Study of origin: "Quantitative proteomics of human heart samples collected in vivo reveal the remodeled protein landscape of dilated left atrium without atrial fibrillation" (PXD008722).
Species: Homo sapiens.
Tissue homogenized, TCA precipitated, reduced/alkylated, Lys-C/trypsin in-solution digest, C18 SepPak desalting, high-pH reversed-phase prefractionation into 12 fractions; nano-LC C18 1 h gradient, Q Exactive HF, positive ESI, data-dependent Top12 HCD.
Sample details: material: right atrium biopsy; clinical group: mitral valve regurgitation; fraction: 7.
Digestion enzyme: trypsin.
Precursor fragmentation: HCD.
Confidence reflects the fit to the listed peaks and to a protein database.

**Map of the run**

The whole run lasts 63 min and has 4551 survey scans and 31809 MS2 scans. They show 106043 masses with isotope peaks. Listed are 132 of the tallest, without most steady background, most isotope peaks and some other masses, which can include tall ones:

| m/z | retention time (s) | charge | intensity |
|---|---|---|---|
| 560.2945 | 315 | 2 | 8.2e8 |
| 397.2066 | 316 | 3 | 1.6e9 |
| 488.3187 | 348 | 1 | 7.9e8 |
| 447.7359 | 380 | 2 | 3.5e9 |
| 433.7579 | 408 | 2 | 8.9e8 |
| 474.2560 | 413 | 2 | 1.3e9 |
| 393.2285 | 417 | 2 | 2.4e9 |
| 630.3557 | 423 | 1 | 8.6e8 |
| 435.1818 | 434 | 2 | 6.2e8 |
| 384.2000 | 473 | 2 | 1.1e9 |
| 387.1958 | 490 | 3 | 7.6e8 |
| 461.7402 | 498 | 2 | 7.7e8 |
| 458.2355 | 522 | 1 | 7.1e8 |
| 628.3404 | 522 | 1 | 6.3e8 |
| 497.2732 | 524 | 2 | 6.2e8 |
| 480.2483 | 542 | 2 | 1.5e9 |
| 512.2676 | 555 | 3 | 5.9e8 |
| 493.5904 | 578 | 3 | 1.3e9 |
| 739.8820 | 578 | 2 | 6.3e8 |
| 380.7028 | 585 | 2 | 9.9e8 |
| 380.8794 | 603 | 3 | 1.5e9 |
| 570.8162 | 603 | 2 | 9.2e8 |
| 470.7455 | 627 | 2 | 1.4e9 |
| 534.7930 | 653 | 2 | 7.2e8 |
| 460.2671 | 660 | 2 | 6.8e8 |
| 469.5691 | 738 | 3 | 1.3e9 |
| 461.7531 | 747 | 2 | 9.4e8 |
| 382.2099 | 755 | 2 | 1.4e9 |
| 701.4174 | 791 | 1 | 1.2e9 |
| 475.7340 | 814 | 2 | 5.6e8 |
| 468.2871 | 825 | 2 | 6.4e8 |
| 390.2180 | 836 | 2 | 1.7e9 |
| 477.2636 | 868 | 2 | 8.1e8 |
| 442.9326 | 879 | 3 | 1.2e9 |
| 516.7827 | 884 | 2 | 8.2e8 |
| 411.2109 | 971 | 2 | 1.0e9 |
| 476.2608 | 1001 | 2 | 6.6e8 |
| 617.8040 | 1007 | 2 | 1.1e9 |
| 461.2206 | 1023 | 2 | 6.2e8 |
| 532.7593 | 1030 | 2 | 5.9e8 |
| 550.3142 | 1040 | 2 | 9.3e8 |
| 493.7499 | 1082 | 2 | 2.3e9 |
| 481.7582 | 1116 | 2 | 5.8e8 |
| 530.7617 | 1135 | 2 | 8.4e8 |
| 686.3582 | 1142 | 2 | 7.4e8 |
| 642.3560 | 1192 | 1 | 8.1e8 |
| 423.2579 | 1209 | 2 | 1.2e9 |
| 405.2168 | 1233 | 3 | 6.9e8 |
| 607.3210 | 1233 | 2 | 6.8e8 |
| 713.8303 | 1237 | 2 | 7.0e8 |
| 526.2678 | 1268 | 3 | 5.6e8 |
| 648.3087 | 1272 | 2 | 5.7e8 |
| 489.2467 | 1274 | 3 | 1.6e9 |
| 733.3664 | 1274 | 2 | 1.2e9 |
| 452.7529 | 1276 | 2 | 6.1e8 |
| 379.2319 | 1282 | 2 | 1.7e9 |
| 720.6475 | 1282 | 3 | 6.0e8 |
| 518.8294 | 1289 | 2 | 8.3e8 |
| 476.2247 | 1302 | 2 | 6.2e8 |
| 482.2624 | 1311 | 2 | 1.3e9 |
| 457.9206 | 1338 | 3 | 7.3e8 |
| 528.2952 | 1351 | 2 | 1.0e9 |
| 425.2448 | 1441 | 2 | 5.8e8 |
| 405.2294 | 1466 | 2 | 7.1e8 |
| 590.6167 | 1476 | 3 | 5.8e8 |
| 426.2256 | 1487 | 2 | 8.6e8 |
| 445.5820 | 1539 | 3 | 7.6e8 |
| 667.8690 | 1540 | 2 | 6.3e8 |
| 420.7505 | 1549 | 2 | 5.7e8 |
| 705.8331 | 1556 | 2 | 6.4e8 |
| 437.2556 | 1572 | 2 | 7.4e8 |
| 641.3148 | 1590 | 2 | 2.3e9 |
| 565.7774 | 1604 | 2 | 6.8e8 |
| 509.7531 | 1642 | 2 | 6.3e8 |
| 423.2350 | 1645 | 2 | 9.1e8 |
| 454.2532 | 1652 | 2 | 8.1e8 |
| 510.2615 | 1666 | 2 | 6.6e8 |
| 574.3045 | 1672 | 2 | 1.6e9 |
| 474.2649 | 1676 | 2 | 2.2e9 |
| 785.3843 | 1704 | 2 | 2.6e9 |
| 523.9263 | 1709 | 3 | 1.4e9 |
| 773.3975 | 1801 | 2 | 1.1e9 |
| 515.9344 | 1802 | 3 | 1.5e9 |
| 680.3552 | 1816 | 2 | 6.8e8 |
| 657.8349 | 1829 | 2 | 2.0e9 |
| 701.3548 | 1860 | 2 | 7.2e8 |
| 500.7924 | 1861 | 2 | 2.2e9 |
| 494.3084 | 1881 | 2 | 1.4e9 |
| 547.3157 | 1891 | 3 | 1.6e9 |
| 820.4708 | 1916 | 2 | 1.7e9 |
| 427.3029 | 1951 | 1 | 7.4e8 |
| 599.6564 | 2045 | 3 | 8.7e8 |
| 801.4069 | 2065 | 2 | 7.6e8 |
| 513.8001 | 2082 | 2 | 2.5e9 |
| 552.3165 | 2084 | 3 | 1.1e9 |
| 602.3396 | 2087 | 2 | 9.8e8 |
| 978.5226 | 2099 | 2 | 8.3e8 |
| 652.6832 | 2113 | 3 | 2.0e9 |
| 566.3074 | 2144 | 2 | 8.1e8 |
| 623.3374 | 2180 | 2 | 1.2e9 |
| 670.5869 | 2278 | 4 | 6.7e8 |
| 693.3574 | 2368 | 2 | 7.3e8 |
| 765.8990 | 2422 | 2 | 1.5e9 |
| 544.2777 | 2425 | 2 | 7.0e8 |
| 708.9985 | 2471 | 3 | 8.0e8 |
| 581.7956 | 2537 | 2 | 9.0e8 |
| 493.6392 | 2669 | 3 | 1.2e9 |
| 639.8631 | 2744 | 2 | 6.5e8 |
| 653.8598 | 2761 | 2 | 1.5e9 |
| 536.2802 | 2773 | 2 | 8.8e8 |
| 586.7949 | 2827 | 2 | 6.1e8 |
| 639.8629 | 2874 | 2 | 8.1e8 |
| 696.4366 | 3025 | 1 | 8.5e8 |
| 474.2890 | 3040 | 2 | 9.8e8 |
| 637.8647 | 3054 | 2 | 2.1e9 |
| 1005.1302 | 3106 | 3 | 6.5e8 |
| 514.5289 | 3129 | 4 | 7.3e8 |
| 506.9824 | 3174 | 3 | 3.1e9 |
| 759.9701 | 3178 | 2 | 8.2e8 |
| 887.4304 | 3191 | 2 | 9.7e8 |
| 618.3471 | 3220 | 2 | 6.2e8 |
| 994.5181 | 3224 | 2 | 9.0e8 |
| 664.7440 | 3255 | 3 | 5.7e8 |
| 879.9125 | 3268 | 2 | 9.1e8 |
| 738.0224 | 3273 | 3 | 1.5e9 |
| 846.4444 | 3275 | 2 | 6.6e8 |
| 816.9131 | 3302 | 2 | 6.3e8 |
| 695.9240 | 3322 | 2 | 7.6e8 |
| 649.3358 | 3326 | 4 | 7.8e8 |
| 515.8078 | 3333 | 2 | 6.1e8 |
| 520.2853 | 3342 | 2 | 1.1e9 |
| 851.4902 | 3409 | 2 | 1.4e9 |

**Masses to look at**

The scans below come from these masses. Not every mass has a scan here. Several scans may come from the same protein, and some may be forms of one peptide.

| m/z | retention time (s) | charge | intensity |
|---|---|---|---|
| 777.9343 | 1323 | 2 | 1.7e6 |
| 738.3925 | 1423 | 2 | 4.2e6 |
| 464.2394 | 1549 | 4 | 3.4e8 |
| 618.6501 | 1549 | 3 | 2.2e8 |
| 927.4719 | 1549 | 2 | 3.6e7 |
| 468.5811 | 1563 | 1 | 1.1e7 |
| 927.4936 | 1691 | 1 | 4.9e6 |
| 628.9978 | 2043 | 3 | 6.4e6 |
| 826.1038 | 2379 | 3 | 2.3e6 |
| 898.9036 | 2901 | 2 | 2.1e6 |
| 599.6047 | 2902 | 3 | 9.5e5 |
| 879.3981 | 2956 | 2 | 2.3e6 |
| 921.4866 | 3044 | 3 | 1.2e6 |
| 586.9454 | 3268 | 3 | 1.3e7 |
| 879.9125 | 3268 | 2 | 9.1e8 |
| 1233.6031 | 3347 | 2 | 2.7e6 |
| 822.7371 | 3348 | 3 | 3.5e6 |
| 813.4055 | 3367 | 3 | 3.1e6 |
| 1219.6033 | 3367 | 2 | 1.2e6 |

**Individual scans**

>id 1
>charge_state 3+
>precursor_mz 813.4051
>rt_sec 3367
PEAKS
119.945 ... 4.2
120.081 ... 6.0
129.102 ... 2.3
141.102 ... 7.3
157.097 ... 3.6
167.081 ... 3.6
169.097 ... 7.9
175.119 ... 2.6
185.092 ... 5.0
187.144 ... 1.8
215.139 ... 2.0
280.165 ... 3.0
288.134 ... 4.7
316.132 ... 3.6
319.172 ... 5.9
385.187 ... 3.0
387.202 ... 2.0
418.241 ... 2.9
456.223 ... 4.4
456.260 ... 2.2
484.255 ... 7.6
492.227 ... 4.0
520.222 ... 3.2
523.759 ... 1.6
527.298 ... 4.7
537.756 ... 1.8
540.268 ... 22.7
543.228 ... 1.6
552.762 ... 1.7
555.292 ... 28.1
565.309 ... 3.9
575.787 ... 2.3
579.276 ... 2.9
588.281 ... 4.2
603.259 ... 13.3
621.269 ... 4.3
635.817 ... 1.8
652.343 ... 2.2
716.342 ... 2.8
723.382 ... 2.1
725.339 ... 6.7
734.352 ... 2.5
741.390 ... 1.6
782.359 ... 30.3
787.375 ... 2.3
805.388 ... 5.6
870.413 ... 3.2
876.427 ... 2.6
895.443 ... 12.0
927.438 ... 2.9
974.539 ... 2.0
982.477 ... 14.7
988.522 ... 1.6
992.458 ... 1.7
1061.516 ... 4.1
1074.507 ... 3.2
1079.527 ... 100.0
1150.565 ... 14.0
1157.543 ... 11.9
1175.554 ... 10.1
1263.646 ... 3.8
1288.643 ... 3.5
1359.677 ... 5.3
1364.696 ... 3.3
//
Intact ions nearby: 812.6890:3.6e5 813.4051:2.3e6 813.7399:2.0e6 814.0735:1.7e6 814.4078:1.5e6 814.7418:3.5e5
Suggested sequence: APPW(+3.99)VPAM(+15.99)GFTLAPSLGC(+57.02)FVGSR - 85%
Interpreted peaks:
  1079.527 y10
  782.359 y7
  555.292 b5
  540.268 y10++
  982.477 y9
  1150.565 y11
  895.443 y8
  1157.543 b11-H2O
  1175.554 b11
  169.097 b2
  484.255 PPW(+3.99)V internal
  141.102 a2
  725.339 y6
  120.081 Imm-F
  319.172 y3
  1359.677 b13
  185.092 PS internal
  288.134 PW(+3.99) internal
  527.298 a5
  456.223 b4
  621.269 PAM(+15.99)GFT internal
  1061.516 y10-H2O
  565.309 y5
  1263.646 y12
  316.132 PAM(+15.99) internal
  157.097 VG internal
  167.081 PS-H2O internal
  1288.643 b12
  1364.696 y13
  870.413 b8
  1074.507 b10
  520.222 PAM(+15.99)GF internal
  385.187 PPW(+3.99) internal
  927.438 b9
  418.241 y4
  175.119 y1
  575.787 y11++
  129.102 VG-CO internal
  652.343 b6
  723.382 b7
  387.202 PW(+3.99)V internal
  215.139 TL internal
  187.144 TL-CO internal

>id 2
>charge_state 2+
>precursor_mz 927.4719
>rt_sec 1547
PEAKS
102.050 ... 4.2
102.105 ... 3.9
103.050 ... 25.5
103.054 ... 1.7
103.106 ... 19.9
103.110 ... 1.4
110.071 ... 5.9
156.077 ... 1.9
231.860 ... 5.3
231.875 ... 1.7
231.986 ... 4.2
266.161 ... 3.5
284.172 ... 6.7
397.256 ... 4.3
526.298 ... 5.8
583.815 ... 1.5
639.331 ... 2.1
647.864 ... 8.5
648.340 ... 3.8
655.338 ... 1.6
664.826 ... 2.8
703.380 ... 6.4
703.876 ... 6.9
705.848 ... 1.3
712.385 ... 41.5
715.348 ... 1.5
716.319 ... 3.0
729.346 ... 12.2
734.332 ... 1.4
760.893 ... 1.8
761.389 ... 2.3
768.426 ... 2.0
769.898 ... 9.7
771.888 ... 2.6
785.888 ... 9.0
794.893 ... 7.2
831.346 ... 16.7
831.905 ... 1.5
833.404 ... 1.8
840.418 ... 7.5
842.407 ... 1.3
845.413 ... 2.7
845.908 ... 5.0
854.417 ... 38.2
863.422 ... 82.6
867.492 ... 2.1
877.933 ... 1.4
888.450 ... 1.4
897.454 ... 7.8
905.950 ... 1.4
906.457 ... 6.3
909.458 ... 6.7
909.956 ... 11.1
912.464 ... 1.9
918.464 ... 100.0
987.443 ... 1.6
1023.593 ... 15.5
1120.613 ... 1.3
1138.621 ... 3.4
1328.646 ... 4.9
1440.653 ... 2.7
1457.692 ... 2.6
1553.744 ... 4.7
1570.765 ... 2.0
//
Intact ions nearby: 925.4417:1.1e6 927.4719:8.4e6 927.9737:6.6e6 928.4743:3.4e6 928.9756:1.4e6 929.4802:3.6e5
Suggested sequence: VSEDERDRVLEELHK - 99%
Interpreted peaks:
  918.464 precursor-H2O++
  712.385 y11++
  854.417 b14++
  831.346 b7
  1023.593 y8
  729.346 b12++
  769.898 y12++
  785.888 b13++
  647.864 y10++
  703.876 y11-NH3++
  284.172 y2
  703.380 y11-H2O++
  110.071 Imm-H
  526.298 y4
  845.908 b14-NH3++
  1328.646 b11
  1553.744 b13-NH3
  397.256 y3
  266.161 y2-H2O
  1138.621 y9
  716.319 b6
  664.826 b11++
  1440.653 b12-NH3
  845.413 b14-H2O++
  1457.692 b12
  761.389 y12-NH3++
  867.492 y7
  1570.765 b13
  768.426 y6
  760.893 y12-H2O++
  655.338 y5
  987.443 b8
  877.933 y14++
  1120.613 y9-H2O

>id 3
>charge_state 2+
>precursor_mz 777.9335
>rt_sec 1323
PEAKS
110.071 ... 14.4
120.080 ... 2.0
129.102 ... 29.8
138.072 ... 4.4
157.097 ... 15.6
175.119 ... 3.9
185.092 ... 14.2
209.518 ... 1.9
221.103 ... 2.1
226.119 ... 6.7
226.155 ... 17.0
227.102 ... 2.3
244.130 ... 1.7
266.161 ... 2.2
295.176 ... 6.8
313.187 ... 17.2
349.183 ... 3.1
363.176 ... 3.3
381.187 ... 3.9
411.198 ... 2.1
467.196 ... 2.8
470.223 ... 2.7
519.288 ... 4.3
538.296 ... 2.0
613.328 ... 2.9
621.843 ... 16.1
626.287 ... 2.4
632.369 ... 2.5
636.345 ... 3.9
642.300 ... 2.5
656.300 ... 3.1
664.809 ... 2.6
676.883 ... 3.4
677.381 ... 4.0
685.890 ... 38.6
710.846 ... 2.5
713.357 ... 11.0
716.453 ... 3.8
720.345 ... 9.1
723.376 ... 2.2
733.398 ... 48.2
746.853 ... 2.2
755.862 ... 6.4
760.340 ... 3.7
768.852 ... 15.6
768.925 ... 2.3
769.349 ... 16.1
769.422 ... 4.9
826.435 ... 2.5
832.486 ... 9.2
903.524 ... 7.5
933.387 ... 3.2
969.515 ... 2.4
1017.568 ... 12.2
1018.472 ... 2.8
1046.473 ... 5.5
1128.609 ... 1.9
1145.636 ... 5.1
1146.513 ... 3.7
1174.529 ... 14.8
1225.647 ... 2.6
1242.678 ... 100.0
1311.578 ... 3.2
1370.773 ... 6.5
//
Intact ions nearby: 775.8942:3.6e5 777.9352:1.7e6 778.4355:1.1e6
Suggested sequence: SPKPQNAVTIAVSSR - 99%
Interpreted peaks:
  1242.678 y12
  685.890 y13++
  313.187 b3
  226.155 PK internal
  621.843 y12++
  157.097 a2
  185.092 b2
  1017.568 y10
  832.486 y8
  903.524 y9
  295.176 b3-H2O
  226.119 PQ internal
  1370.773 y13
  769.422 precursor-NH3++
  519.288 y5
  677.381 y13-NH3++
  175.119 y1
  636.345 PKPQNA internal
  676.883 y13-H2O++
  349.183 y3
  613.328 y12-NH3++
  1225.647 y12-NH3
  632.369 y6
  768.925 precursor-H2O++
  723.376 b7
  411.198 PQNA internal
  538.296 b5
  1128.609 y11-NH3

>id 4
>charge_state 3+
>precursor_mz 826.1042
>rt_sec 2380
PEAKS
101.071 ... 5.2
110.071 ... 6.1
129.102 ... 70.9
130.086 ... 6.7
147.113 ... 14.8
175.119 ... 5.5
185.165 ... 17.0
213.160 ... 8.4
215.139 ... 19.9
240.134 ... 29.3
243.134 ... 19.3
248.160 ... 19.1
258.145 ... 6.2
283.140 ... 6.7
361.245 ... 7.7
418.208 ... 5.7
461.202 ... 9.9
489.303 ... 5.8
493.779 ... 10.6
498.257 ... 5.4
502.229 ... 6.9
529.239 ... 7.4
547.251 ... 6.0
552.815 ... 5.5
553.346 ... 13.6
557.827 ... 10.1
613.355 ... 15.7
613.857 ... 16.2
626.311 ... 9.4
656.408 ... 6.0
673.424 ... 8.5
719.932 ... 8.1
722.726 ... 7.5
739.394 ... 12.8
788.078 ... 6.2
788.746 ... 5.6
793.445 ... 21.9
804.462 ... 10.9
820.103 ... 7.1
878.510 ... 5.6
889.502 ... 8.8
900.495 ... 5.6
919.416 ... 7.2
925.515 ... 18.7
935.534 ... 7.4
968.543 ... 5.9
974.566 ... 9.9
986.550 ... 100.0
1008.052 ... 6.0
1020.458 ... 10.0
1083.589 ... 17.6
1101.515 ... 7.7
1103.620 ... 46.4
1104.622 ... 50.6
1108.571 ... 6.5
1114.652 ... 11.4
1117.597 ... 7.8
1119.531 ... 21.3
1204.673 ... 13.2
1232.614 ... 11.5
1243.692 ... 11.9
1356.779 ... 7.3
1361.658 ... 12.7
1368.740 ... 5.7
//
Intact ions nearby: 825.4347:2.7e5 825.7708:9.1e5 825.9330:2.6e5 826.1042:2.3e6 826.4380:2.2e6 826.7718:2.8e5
Suggested sequence: unidentified

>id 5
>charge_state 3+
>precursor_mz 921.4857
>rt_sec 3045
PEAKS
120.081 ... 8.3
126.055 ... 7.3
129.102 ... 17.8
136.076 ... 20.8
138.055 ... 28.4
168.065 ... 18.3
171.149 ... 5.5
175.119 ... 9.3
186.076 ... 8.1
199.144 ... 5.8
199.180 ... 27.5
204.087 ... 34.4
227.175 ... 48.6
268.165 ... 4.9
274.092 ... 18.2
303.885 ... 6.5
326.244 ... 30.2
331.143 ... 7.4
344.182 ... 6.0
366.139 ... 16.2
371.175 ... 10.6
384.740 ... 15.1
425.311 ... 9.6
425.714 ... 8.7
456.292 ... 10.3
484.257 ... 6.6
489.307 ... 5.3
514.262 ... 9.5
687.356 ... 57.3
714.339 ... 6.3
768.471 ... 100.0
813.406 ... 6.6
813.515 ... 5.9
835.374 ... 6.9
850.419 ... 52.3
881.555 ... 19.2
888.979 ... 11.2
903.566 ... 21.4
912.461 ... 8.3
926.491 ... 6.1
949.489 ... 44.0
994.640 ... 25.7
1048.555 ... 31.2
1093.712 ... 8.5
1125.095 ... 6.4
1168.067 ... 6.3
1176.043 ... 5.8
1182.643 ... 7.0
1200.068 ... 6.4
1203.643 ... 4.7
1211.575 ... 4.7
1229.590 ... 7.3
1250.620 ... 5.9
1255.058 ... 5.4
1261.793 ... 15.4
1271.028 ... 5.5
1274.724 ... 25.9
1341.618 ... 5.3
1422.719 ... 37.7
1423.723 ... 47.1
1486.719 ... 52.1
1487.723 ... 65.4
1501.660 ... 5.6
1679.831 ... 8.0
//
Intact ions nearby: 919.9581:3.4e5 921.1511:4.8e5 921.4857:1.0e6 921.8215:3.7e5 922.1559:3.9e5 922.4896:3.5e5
Suggested sequence: N(+0.98)NKGVAEVLQDGDC(+57.02)PAVLIPSKPLAR - 45% or NN(+0.98)KGVAEVLQDGDC(+57.02)PAVLIPSKPLAR - 40%
The doubt is over which residue is modified.
Interpreted peaks for the leading candidate:
  768.471 y7
  326.244 VLI internal
  994.640 y9
  881.555 y8
  1261.793 y12
  384.740 y7++
  456.292 y4
  514.262 b5
  175.119 y1
  1093.712 y10
  835.374 b16++
  813.406 b8
  1125.095 y21++
  714.339 b7
  926.491 b9
  1501.660 b14
  489.307 y9-NH3++
  1341.618 b13
  268.165 PAV internal

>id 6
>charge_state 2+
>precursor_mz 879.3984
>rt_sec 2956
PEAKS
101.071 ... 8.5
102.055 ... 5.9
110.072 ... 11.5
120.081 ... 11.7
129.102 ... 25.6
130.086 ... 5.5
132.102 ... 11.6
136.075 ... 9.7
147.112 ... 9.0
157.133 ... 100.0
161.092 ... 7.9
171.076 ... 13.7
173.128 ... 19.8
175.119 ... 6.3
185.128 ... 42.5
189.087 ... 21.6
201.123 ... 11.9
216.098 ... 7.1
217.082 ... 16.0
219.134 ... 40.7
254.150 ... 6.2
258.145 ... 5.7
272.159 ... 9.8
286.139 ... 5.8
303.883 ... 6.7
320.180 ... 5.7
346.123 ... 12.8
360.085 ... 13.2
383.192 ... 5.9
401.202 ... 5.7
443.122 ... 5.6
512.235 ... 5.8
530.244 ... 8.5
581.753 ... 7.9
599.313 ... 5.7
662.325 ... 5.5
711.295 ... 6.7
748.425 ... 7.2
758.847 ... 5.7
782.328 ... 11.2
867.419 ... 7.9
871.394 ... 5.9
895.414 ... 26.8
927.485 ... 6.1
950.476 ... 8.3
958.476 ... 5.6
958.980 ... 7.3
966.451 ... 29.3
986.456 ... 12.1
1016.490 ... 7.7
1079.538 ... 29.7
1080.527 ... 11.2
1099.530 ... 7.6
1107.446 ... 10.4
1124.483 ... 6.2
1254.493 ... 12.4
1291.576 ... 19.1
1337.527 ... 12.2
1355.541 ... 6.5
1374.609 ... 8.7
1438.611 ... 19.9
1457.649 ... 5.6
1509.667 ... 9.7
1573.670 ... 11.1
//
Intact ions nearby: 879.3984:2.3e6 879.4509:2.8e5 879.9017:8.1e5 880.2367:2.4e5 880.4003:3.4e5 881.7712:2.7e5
Suggested sequence: AISEELDHALN(-17.03)DM(+15.99)TSI - 75%
Interpreted peaks:
  157.133 a2
  185.128 b2
  219.134 y2
  1079.538 b10
  966.451 b9
  895.414 b8
  189.087 TS internal
  1438.611 b13
  1291.576 b12
  217.082 SE internal
  171.076 TS-H2O internal
  360.085 N(-17.03)DM(+15.99) internal
  346.123 SEE internal
  201.123 y2-H2O
  132.102 y1
  110.072 Imm-H
  1573.670 y14
  272.159 b3
  1509.667 y14-CH4SO
  1374.609 b13-CH4SO
  530.244 b5
  161.092 TS-CO internal
  867.419 a8
  711.295 b13-NH3++
  254.150 b3-H2O
  102.055 Imm-E
  383.192 b4-H2O
  512.235 b5-H2O
  401.202 b4
  320.180 y3

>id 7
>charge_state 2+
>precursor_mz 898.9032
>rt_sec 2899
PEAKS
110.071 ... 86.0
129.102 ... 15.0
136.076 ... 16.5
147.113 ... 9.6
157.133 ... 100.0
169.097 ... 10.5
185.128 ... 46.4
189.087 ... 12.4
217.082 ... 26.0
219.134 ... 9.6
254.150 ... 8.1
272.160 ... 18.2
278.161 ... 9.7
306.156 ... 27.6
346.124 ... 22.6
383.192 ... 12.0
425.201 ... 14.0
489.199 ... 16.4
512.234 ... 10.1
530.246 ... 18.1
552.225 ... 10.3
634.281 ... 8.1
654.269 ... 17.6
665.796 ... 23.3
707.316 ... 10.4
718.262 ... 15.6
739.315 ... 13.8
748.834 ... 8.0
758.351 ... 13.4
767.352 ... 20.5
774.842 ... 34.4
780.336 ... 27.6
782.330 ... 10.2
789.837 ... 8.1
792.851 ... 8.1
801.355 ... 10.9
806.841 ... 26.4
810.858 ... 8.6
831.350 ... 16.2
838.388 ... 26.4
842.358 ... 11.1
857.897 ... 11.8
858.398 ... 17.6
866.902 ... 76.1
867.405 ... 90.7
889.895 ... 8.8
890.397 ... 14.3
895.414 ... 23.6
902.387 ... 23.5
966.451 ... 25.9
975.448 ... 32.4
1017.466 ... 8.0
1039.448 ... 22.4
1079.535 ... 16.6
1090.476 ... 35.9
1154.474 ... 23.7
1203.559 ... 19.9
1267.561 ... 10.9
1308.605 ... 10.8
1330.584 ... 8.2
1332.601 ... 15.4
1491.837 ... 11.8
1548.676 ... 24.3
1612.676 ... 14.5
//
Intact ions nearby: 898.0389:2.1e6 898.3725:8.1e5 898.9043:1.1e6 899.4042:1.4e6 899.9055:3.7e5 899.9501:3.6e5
Suggested sequence: AISEELDHALNDM(+15.99)TSI, carrying a sodium ion in place of a proton (+21.982 Da) at an undetermined site - 90%
Interpreted peaks:
  157.133 a2
  867.405 precursor-CH4SO++ M+1
  110.071 Imm-H
  866.902 precursor-CH4SO++
  185.128 b2
  1090.476 y10-CH4SO
  774.842 y14-CH4SO++
  975.448 y9-CH4SO
  806.841 y14++
  838.388 y8-CH4SO
  217.082 SE internal
  966.451 b9
  1548.676 y14-CH4SO
  1154.474 y10
  895.414 b8
  902.387 y8
  665.796 b12++
  346.124 SEE internal
  1039.448 y9
  767.352 y7-CH4SO
  1203.559 y11-CH4SO
  272.160 b3
  530.246 b5
  654.269 y6-CH4SO
  1079.535 b10
  831.350 y7
  718.262 y6
  1332.601 y12-CH4SO
  1612.676 y14
  890.397 precursor-NH3++
  739.315 b13++
  758.351 b7
  189.087 TS internal
  383.192 b4-H2O
  1267.561 y11
  512.234 b5-H2O
  219.134 y2
  889.895 precursor-H2O++
  1330.584 b12
  634.281 y11++
  254.150 b3-H2O
  789.837 b14++

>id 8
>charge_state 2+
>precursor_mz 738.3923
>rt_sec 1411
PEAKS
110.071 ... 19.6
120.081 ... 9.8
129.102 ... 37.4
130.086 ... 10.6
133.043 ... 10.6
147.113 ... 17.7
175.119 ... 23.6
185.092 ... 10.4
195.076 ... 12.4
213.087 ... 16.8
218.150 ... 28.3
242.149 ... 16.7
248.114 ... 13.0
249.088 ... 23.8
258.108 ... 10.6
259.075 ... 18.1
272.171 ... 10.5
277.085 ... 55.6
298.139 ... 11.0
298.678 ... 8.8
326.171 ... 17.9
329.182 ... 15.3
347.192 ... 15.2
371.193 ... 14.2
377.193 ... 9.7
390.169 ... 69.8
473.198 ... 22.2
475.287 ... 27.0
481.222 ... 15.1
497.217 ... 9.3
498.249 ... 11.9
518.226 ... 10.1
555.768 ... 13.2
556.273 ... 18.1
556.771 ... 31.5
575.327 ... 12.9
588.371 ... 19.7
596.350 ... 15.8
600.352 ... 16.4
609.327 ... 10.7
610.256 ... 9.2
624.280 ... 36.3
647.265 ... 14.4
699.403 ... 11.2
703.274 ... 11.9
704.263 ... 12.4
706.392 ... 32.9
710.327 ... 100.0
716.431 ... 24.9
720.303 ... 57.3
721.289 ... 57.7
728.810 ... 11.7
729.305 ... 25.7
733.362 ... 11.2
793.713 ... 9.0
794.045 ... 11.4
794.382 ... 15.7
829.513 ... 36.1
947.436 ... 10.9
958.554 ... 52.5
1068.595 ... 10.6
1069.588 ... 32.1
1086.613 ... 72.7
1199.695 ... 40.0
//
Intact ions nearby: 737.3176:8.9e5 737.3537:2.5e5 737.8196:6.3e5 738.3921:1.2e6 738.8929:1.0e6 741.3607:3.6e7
Suggested sequence: M(+15.99)ELQEIQLKEAK - 50% or M(+15.99)EIQEIQLKEAK - 50%
These differ only by I and L, which have the same mass.
Interpreted peaks for the leading candidate:
  1086.613 y9
  390.169 b3
  277.085 b2
  958.554 y8
  1199.695 y10
  129.102 y1-H2O
  829.513 y7
  706.392 precursor-CH4SO++
  1069.588 y9-NH3
  218.150 y2
  475.287 y4
  716.431 y6
  249.088 a2
  588.371 y5
  259.075 b2-H2O
  326.171 b3-CH4SO
  147.113 y1
  213.087 b2-CH4SO
  242.149 LQ internal
  600.352 y10++
  329.182 y3-H2O
  347.192 y3
  647.265 b5
  371.193 ELQ internal
  699.403 y6-NH3
  258.108 QE internal
  130.086 y1-NH3
  1068.595 y9-H2O
  518.226 b4

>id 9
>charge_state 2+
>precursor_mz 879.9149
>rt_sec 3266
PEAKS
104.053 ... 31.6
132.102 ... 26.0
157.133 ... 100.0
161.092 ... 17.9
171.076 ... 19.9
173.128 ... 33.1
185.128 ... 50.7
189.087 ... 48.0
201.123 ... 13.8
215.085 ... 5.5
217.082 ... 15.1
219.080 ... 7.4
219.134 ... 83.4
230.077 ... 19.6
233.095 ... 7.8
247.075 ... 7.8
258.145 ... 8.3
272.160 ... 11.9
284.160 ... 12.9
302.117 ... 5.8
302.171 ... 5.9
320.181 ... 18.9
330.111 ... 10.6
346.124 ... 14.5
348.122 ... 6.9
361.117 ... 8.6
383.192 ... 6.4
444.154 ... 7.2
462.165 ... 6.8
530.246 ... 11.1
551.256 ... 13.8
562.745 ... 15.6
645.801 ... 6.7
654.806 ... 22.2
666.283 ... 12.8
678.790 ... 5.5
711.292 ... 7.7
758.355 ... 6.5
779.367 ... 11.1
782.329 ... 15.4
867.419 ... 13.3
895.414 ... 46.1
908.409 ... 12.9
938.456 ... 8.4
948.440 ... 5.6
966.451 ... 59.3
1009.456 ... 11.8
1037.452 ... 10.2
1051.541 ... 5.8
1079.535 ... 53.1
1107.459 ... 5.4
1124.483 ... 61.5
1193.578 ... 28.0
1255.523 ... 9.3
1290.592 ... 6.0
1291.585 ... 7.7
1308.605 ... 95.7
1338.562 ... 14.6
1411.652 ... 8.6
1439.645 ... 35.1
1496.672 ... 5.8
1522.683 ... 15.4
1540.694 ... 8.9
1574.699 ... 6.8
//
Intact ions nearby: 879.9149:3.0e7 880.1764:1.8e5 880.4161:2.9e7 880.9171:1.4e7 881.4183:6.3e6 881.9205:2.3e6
Against scan 7, the neutral mass is about 37.98 Da lighter. Shared peaks include scan 7's b2, b3, b5, b7, b8, b9, b10 and y2. Shifted by that mass: that scan's y14 to 1574.699.
Suggested sequence: AISEELDHALNDMTSI - 99%
Interpreted peaks:
  157.133 a2
  1308.605 b12
  219.134 y2
  966.451 b9
  1079.535 b10
  185.128 b2
  189.087 TS internal
  895.414 b8
  1439.645 b13
  104.053 Imm-M
  1193.578 b11
  132.102 y1
  654.806 b12++
  171.076 TS-H2O internal
  230.077 ND internal
  320.181 y3
  161.092 TS-CO internal
  1522.683 b14-H2O
  217.082 SE internal
  346.124 SEE internal
  201.123 y2-H2O
  867.419 a8
  272.160 b3
  530.246 b5
  330.111 DMT-H2O internal
  1540.694 b14
  361.117 NDM internal
  1411.652 a13
  938.456 a9
  233.095 MT internal
  247.075 DM internal
  1291.585 b12-NH3
  219.080 DM-CO internal
  348.122 DMT internal
  1574.699 y14
  462.165 NDMT internal
  645.801 b12-H2O++
  758.355 b7
  383.192 b4-H2O
  1290.592 b12-H2O
  302.171 y3-H2O
  1051.541 a10
  948.440 b9-H2O
  215.085 MT-H2O internal

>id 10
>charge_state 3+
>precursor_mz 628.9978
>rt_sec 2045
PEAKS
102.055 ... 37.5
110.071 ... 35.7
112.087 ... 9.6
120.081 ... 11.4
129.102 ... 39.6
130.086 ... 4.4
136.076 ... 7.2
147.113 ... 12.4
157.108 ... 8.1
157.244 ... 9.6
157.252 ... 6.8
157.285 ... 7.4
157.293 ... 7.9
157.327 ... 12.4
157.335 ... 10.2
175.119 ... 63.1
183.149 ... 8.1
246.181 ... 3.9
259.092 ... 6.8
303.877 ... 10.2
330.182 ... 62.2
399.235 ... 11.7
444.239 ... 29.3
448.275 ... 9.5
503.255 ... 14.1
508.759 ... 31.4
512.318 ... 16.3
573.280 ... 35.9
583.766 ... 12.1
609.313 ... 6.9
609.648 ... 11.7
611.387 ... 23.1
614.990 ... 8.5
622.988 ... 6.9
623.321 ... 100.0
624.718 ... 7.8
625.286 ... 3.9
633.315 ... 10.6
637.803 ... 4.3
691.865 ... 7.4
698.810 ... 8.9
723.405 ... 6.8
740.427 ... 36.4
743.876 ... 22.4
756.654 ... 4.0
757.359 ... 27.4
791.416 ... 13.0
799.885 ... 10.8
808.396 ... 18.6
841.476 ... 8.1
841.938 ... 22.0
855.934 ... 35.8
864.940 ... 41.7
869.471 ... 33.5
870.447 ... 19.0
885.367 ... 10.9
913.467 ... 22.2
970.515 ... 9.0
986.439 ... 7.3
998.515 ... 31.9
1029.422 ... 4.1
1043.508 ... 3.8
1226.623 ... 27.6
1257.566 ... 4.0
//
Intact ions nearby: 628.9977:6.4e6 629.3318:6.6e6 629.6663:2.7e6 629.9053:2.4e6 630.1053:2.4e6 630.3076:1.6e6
Suggested sequence: RIQ(+0.98)LVEEELDRAQER - 99%
Interpreted peaks:
  623.321 precursor-NH3+++
  175.119 y1
  330.182 y5++
  864.940 y14++
  102.055 Imm-E
  740.427 b6
  573.280 y9++
  855.934 b14++
  869.471 b7
  998.515 b8
  508.759 y8++
  444.239 y7++
  1226.623 b10
  757.359 y6-NH3
  611.387 b5
  743.876 y12++
  870.447 y7-NH3
  808.396 y13++
  512.318 b4
  503.255 y4
  791.416 b13++
  399.235 b3
  799.885 y13-NH3++
  112.087 Imm-R-NH3
  970.515 a8
  841.476 a7
  157.108 y1-H2O
  691.865 b11++
  622.988 precursor-H2O+++
  259.092 EE internal
  723.405 b6-NH3
  637.803 y10++
  1257.566 y10-NH3

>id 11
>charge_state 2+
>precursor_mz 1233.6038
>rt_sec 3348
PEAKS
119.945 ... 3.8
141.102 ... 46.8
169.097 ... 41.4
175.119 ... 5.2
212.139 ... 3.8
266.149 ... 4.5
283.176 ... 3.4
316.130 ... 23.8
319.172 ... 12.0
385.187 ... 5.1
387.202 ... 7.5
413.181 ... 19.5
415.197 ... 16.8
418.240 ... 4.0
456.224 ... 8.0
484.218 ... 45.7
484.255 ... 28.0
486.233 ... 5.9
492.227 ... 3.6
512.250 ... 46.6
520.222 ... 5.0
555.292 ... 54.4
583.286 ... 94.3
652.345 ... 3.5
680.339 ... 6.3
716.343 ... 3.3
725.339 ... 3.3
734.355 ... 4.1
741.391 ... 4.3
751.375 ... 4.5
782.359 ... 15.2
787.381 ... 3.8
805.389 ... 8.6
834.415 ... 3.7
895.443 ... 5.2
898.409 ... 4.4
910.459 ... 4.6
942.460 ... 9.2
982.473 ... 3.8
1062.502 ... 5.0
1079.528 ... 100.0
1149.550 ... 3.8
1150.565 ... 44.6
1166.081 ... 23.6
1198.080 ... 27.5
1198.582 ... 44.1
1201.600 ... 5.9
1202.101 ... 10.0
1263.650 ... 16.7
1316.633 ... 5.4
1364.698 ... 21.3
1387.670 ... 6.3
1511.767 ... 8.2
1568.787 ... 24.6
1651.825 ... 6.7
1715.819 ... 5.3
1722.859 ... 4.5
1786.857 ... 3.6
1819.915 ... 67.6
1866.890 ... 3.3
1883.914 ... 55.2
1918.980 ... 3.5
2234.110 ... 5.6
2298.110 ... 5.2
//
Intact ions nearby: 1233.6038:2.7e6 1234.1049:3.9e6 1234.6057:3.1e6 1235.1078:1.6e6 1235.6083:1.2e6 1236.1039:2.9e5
Relative to scan 1, the neutral mass is about 28.00 Da heavier. The peaks in common include scan 1's y6, y7, y8, y9, y10, y11, y12 and y13. Moved by the same mass: scan 1's b4 to 484.218, b5 to 583.286, b6 to 680.339, b7 to 751.375, b8 to 898.409.
Suggested sequence: APPW(+31.99)VPAM(+15.99)GFTLAPSLGC(+57.02)FVGSR - 90%
Interpreted peaks:
  1079.528 y10
  583.286 b5
  1819.915 y18-CH4SO
  1883.914 y18
  555.292 a5
  141.102 a2
  512.250 PPW(+31.99)V internal
  484.218 b4
  1150.565 y11
  1198.582 y22++ M+1
  169.097 b2
  1198.080 y22++
  1568.787 y15
  316.130 PW(+31.99) internal
  1166.081 y22-CH4SO++
  1364.698 y13
  413.181 PPW(+31.99) internal
  415.197 PW(+31.99)V internal
  1263.650 y12
  782.359 y7
  319.172 y3
  1202.101 precursor-CH4SO++ M+1
  942.460 y18++
  1511.767 y14
  456.224 a4
  1651.825 y16-CH4SO
  680.339 b6
  1387.670 b13
  486.233 W(+31.99)VPA internal
  1201.600 precursor-CH4SO++
  2234.110 y21-CH4SO
  1316.633 b12
  1715.819 y16
  895.443 y8
  175.119 y1
  2298.110 y21
  520.222 PAM(+15.99)GF internal
  1062.502 y10-NH3
  910.459 y18-CH4SO++
  1722.859 y17-CH4SO
  751.375 b7
  266.149 b3
  898.409 b8
  418.240 y4
  1149.550 y21++
  982.473 y9
  834.415 b8-CH4SO
  1786.857 y17
  1918.980 y19-CH4SO
  652.345 a6
  1866.890 y18-NH3
  725.339 y6

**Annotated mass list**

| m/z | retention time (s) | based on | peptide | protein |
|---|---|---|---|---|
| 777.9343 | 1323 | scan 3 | SPKPQNAVTIAVSSR | NT5C1A |
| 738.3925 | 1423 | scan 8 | M(+15.99)ELQEIQLKEAK (I or L uncertain) | TPM1 (or a close relative) |
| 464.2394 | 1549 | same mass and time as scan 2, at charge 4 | VSEDERDRVLEELHK | TPM1 |
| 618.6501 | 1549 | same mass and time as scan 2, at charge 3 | VSEDERDRVLEELHK | TPM1 |
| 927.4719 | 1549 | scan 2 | VSEDERDRVLEELHK | TPM1 |
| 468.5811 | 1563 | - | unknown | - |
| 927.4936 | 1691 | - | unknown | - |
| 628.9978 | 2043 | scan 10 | RIQ(+0.98)LVEEELDRAQER | TPM1 (or a close relative) |
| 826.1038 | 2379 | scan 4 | unknown | - |
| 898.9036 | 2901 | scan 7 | AISEELDHALNDM(+15.99)TSI with a sodium ion in place of a proton (+21.982 Da); the site is not settled | TPM1 (or a close relative) |
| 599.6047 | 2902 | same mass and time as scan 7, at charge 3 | AISEELDHALNDM(+15.99)TSI, carrying a sodium ion in place of a proton (+21.982 Da) at an undetermined site | TPM1 (or a close relative) |
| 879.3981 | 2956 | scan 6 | AISEELDHALN(-17.03)DM(+15.99)TSI (uncertain) | TPM1 (or a close relative), if the peptide is right |
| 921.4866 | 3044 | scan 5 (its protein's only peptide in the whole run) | N(+0.98)NKGVAEVLQDGDC(+57.02)PAVLIPSKPLAR (site uncertain) | SLC44A2 (rests on one peptide) |
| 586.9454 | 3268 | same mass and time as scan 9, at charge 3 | AISEELDHALNDMTSI | TPM1 (or a close relative) |
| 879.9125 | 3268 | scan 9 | AISEELDHALNDMTSI | TPM1 (or a close relative) |
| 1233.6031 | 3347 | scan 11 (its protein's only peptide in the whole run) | APPW(+31.99)VPAM(+15.99)GFTLAPSLGC(+57.02)FVGSR | TSPO (rests on one peptide) |
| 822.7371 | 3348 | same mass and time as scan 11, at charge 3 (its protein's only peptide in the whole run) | APPW(+31.99)VPAM(+15.99)GFTLAPSLGC(+57.02)FVGSR | TSPO (rests on one peptide) |
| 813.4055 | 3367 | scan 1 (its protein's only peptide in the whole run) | APPW(+3.99)VPAM(+15.99)GFTLAPSLGC(+57.02)FVGSR | TSPO (rests on one peptide) |
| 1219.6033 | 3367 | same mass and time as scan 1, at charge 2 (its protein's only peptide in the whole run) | APPW(+3.99)VPAM(+15.99)GFTLAPSLGC(+57.02)FVGSR | TSPO (rests on one peptide) |

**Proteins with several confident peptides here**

- Scans 7, 8, 9 and 10: 3 peptides of Tropomyosin alpha-1 chain (TPM1, P09493). These scans cover residues 91-105, 141-152 and 269-284 of its 284 residues. Each could also come from a close relative. Scan 6 may belong here too.